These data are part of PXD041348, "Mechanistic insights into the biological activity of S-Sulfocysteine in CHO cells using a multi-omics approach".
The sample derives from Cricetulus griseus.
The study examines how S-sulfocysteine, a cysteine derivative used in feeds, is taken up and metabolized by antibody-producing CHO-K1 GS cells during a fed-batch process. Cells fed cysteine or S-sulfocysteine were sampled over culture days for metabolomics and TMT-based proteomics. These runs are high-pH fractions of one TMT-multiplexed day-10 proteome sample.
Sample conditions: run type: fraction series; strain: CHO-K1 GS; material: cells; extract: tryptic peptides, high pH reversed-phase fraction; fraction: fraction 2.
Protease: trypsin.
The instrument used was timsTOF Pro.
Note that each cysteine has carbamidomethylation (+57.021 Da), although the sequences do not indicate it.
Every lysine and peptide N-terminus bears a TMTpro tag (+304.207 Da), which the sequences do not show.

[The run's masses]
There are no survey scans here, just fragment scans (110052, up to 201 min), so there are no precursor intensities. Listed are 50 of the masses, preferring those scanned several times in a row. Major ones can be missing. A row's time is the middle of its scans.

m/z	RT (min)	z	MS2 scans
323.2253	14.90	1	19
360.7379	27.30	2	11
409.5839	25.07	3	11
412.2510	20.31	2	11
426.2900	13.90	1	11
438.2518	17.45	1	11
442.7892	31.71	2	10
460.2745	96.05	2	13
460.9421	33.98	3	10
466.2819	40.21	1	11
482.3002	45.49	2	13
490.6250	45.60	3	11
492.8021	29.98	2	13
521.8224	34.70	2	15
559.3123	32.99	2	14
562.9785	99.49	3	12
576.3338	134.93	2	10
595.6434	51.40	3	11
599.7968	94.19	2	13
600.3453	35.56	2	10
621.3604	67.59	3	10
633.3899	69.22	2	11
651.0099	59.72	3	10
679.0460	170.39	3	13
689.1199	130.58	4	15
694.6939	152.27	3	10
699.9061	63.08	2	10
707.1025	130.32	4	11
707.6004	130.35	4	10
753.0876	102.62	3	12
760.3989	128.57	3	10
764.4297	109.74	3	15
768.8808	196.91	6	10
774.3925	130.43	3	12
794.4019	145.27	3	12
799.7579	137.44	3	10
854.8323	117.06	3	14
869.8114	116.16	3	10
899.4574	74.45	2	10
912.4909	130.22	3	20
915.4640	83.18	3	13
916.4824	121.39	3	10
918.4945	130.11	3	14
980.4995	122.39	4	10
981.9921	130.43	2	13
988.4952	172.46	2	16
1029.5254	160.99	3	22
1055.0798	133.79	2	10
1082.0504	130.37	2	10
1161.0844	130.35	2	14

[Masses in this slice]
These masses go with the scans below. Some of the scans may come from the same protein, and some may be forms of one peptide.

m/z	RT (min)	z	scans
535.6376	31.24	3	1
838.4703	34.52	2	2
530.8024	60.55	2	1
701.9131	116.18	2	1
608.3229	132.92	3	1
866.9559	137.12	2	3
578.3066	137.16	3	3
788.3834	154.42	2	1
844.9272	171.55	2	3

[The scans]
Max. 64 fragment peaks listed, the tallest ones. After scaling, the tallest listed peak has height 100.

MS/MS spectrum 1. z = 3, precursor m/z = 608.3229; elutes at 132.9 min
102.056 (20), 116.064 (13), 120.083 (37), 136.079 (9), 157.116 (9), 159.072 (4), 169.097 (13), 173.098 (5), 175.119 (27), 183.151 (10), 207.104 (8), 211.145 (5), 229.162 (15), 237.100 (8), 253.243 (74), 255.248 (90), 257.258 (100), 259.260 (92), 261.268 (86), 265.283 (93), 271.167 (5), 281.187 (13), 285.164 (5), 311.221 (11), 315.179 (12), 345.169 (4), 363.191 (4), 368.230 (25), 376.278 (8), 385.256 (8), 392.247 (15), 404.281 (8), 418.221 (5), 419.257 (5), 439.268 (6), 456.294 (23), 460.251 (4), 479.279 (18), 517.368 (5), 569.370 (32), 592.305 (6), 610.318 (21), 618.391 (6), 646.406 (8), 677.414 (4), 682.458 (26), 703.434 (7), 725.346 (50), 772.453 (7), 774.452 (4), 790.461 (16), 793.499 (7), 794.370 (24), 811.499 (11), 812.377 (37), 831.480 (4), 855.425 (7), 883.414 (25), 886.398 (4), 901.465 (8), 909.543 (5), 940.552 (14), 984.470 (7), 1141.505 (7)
Peptide: SSMDSAEELLAPLR
Reliability: firm
Source protein: Glycine--tRNA ligase (Gars1, A0A9J7JZ26)
Matched peaks:
ion	m/z
y1	175.119
y3	385.256
y4	456.294
y6	682.458
y7	811.499
y8	940.552
b1	392.247
b2	479.279
b3	610.318
b4	725.346
b5	812.377
b6	883.414
b8	1141.505
y3-NH3	368.230
y4-NH3	439.268
y7-H2O	793.499
b3-H2O	592.305
b5-H2O	794.370
a6	855.425
E immonium	102.056

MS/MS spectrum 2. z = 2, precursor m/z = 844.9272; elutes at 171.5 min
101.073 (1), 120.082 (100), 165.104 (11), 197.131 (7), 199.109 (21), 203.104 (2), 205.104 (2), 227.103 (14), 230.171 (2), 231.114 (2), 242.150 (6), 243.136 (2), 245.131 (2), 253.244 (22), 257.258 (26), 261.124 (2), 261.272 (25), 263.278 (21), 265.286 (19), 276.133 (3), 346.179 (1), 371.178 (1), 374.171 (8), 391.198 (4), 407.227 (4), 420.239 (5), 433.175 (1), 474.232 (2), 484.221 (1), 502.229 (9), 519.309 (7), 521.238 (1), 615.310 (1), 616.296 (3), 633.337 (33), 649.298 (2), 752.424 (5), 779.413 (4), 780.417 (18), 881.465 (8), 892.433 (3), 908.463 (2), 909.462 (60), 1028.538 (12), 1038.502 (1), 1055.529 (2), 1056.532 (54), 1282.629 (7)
Peptide: DVNFEFPEFQL
Reliability: firm
Source protein: 40S ribosomal protein S7 (Rps7, A0A3L7HDQ3)
Matched peaks:
ion	m/z
y3	407.227
b1	420.239
b2	519.309
b4	780.417
b5	909.462
b6	1056.532
b8	1282.629
y2-H2O	242.150
y2-NH3	243.136
y5-H2O	615.310
y5-NH3	616.296
b5-NH3	892.433
b6-H2O	1038.502
a4	752.424
a5	881.465
a6	1028.538
PE-CO internal	199.109
PE internal	227.103
FQ internal	276.133
EFP internal	374.171
PEFQ internal	502.229
FEFP internal	521.238
F immonium	120.082

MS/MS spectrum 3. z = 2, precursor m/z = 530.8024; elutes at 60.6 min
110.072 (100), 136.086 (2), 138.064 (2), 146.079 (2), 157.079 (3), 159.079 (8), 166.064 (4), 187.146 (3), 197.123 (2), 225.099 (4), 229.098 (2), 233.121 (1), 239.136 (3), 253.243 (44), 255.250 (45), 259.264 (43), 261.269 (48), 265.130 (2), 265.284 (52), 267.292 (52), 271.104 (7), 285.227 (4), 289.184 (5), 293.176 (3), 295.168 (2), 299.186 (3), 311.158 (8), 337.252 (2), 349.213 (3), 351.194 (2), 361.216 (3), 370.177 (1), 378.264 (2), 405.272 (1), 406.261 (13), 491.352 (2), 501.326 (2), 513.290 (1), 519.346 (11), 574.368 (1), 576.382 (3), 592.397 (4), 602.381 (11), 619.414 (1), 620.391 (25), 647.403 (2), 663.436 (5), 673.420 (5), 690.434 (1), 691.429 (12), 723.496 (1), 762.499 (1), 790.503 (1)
Peptide: TLTAVHD
Reliability: good
Source protein: 40S ribosomal protein S7 (Rps7, A0A3L7HDQ3)
Matched peaks:
ion	m/z
y2	271.104
y3	370.177
b1	406.261
b2	519.346
b3	620.391
b4	691.429
b5	790.503
b3-H2O	602.381
b4-H2O	673.420
a1	378.264
a2	491.352
a3	592.397
a4	663.436
a5	762.499
H immonium	110.072

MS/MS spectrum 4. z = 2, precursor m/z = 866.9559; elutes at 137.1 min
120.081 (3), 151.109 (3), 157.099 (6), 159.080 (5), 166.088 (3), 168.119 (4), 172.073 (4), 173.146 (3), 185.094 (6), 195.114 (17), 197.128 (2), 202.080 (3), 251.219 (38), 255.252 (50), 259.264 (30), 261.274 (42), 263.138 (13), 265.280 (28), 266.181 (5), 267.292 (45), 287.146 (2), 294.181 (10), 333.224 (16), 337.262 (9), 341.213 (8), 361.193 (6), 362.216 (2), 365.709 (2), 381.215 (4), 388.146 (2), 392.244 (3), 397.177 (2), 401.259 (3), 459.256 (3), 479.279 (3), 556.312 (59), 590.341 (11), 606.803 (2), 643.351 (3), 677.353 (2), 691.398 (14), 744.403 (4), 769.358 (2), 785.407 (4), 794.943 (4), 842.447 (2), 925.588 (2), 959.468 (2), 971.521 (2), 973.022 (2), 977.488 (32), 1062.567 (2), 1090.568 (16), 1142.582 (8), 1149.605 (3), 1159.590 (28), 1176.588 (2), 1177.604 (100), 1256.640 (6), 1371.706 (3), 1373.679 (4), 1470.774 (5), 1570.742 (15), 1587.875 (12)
Peptide: SPTTGNDLSPPVPF
Reliability: firm
Source protein: Glycine--tRNA ligase (Gars1, A0A9J7JZ26)
Matched peaks:
ion	m/z
y1	166.088
y2	263.138
y4	459.256
y5	556.312
y6	643.351
b1	392.244
b3	590.341
b4	691.398
b7	977.488
b8	1090.568
b9	1177.604
b11	1371.706
b12	1470.774
b7-H2O	959.468
b9-H2O	1159.590
b10-H2O	1256.640
a8	1062.567
a9	1149.605
GN internal	172.073
PP internal	195.114
PV internal	197.128
PPV internal	294.181
SPPV internal	381.215
TGND internal	388.146
F immonium	120.081

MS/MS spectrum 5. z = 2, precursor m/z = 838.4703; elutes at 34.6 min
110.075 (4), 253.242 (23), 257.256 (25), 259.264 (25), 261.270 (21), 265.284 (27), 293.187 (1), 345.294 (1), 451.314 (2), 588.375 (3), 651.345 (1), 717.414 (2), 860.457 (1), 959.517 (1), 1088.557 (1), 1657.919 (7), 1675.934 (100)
Peptide: AQQNNVEHK
Reliability: good
Source protein: 40S ribosomal protein S7 (Rps7, A0A3L7HDQ3)
Matched peaks:
ion	m/z
y1	451.314
y2	588.375
y3	717.414
b5	860.457
b6	959.517
b7	1088.557
precursor	1675.934

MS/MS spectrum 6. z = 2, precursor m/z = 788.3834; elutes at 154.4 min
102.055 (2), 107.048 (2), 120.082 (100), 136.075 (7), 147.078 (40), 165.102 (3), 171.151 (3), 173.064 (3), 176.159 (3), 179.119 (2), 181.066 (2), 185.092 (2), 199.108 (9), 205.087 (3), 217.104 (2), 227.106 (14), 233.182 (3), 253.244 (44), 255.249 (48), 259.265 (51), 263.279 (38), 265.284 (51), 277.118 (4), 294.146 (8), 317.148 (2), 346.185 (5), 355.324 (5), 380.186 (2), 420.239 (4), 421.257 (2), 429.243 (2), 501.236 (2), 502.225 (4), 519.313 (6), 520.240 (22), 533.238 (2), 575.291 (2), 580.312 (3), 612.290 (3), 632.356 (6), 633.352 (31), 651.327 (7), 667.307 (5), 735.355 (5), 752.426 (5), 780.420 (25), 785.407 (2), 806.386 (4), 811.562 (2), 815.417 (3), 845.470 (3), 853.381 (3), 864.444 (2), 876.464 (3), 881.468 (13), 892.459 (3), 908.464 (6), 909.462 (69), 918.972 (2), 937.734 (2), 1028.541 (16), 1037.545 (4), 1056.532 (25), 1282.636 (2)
Against scan 2, the neutral mass is about 113.09 Da lighter. Shared peaks include scan 2's b1, b2, b4, b5, b6 and b8. Shifted by that mass: scan 2's y3 to 294.146 (y2 here).
Peptide: DVNFEFPEFQ
Reliability: firm
Source protein: 40S ribosomal protein S7 (Rps7, A0A3L7HDQ3)
Matched peaks:
ion	m/z
y1	147.078
y2	294.146
y4	520.240
y5	667.307
b1	420.239
b2	519.313
b3	633.352
b4	780.420
b5	909.462
b6	1056.532
b8	1282.636
y2-NH3	277.118
y4-H2O	502.225
a4	752.426
a5	881.468
a6	1028.541
E immonium	102.055
F immonium	120.082

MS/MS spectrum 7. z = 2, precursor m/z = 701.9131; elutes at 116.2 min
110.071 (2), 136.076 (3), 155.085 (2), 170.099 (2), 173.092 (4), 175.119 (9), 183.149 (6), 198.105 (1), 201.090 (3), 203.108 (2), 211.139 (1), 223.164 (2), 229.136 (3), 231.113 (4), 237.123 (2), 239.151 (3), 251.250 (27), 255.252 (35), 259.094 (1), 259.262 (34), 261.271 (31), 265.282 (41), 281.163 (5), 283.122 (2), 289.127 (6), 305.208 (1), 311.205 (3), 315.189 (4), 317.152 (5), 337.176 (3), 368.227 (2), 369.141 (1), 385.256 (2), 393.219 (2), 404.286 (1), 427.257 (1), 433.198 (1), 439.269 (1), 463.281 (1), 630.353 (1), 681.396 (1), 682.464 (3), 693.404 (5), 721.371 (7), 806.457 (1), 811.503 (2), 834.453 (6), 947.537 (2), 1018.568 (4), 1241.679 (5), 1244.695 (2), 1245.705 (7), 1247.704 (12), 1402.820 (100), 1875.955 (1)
Relative to scan 1, this peptide measures about 420.14 Da lighter. Shared peaks include that scan's y1, y3, y6 and y7. Shifted by that mass: scan 1's b6 to 463.281 (b2 here), b8 to 721.371 (b4 here).
Peptide: SAEELLAPLR
Reliability: good
Source protein: Glycine--tRNA ligase (Gars1, A0A9J7JZ26)
Matched peaks:
ion	m/z
y1	175.119
y3	385.256
y6	682.464
y7	811.503
b2	463.281
b4	721.371
b5	834.453
b6	947.537
b7	1018.568
y3-NH3	368.227
y4-NH3	439.269
a5	806.457
precursor-NH3++	693.404
precursor	1402.820

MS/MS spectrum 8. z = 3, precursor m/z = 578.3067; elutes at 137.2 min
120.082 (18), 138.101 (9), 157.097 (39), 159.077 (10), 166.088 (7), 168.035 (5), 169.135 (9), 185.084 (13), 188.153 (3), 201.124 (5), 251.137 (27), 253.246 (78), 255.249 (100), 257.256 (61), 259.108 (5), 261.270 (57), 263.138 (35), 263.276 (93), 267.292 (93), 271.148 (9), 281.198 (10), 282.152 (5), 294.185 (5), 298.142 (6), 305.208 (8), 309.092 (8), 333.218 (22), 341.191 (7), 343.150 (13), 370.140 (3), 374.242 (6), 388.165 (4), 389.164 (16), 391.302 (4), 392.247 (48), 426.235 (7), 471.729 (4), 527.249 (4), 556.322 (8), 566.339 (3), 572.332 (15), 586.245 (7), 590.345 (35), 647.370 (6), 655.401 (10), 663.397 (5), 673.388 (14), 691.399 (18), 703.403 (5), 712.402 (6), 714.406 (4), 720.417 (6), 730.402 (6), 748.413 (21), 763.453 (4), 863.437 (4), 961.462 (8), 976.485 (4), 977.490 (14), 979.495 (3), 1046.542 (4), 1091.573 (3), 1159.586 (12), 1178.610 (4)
Same neutral mass as scan 4, at another charge and at about the same time. Recurring here: that scan's b1, b3, b4, b7, y1, y2 and y5.
Peptide: SPTTGNDLSPPVPF
Reliability: firm
Source protein: Glycine--tRNA ligase (Gars1, A0A9J7JZ26)
Matched peaks:
ion	m/z
y1	166.088
y2	263.138
y5	556.322
b1	392.247
b3	590.345
b4	691.399
b5	748.413
b7	977.490
b3-H2O	572.332
b4-H2O	673.388
b5-H2O	730.402
b9-H2O	1159.586
a4	663.397
PTTGND internal	586.245
F immonium	120.082

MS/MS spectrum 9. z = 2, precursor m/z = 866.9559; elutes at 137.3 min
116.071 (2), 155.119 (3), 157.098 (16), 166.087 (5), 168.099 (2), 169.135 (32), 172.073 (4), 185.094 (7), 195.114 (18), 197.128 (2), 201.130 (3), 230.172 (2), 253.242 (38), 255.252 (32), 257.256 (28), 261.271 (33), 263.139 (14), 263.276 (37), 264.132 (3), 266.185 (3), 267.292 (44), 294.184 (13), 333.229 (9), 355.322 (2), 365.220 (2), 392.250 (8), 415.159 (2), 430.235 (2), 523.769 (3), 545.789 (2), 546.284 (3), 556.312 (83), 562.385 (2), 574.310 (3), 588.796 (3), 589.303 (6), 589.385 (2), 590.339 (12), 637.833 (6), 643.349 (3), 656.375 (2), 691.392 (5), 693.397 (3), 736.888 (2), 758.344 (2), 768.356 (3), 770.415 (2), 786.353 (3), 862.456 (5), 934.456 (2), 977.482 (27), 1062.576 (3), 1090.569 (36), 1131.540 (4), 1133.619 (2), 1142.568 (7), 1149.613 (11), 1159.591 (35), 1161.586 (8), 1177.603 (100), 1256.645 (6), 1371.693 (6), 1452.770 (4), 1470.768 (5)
Same precursor as scan 4 and at about the same time. Shared peaks include that scan's b8, b9, b11, b12, y1, y2, y5 and y6.
Peptide: SPTTGNDLSPPVPF
Reliability: firm
Source protein: Glycine--tRNA ligase (Gars1, A0A9J7JZ26)
Matched peaks:
ion	m/z
y1	166.087
y2	263.139
y5	556.312
y6	643.349
b1	392.250
b3	590.339
b4	691.392
b6	862.456
b7	977.482
b8	1090.569
b9	1177.603
b11	1371.693
b12	1470.768
b9-H2O	1159.591
b10-H2O	1256.645
b12-H2O	1452.770
a8	1062.576
PV-CO internal	169.135
GN internal	172.073
PP internal	195.114
PV internal	197.128

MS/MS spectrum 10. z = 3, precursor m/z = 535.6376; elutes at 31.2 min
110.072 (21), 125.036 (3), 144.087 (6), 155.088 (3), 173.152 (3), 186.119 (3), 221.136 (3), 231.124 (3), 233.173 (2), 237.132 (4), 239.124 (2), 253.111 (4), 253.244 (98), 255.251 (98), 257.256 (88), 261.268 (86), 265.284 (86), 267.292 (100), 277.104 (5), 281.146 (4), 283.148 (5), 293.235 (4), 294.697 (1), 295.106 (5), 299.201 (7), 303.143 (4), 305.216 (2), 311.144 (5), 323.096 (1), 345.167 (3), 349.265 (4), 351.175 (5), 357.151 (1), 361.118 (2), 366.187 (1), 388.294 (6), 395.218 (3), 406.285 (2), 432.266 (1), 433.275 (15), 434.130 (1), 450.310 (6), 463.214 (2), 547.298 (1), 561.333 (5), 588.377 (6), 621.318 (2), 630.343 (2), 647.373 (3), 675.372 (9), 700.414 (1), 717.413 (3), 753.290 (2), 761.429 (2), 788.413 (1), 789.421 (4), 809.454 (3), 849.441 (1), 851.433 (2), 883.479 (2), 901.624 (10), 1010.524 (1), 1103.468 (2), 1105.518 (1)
Against scan 5, this peptide measures about 71.04 Da lighter. The peaks in common include scan 5's y2 and y3. Shifted by that mass: that scan's b5 to 789.421 (b4 here).
Peptide: QQNNVEHK
Reliability: fair
Source protein: 40S ribosomal protein S7 (Rps7, A0A3L7HDQ3), if the peptide is right
Matched peaks:
ion	m/z
y2	588.377
y2++	294.697
y3	717.413
b1	433.275
b2	561.333
b3	675.372
b4	789.421
a3	647.373
a4	761.429
H immonium	110.072
intact tag	305.216

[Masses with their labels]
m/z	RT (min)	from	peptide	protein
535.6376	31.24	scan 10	QQNNVEHK (uncertain)	Rps7, if the peptide is right
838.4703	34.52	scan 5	AQQNNVEHK	Rps7
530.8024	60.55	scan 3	TLTAVHD	Rps7
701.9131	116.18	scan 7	SAEELLAPLR	Gars1
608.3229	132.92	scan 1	SSMDSAEELLAPLR	Gars1
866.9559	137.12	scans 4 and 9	SPTTGNDLSPPVPF	Gars1
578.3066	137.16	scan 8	SPTTGNDLSPPVPF	Gars1
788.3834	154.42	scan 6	DVNFEFPEFQ	Rps7
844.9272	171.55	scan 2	DVNFEFPEFQL	Rps7

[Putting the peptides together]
- Scans 1, 4, 7, 8 and 9: 3 peptides of Glycine--tRNA ligase (Gars1, A0A9J7JZ26). These scans cover residues 51-64 and 261-274 of its 735 residues.
- Scans 2, 3, 5 and 6: 4 peptides of 40S ribosomal protein S7 (Rps7, A0A3L7HDQ3). These scans cover residues 121-127, 161-169 and 184-194 of its 194 residues. Scan 10 may belong here too.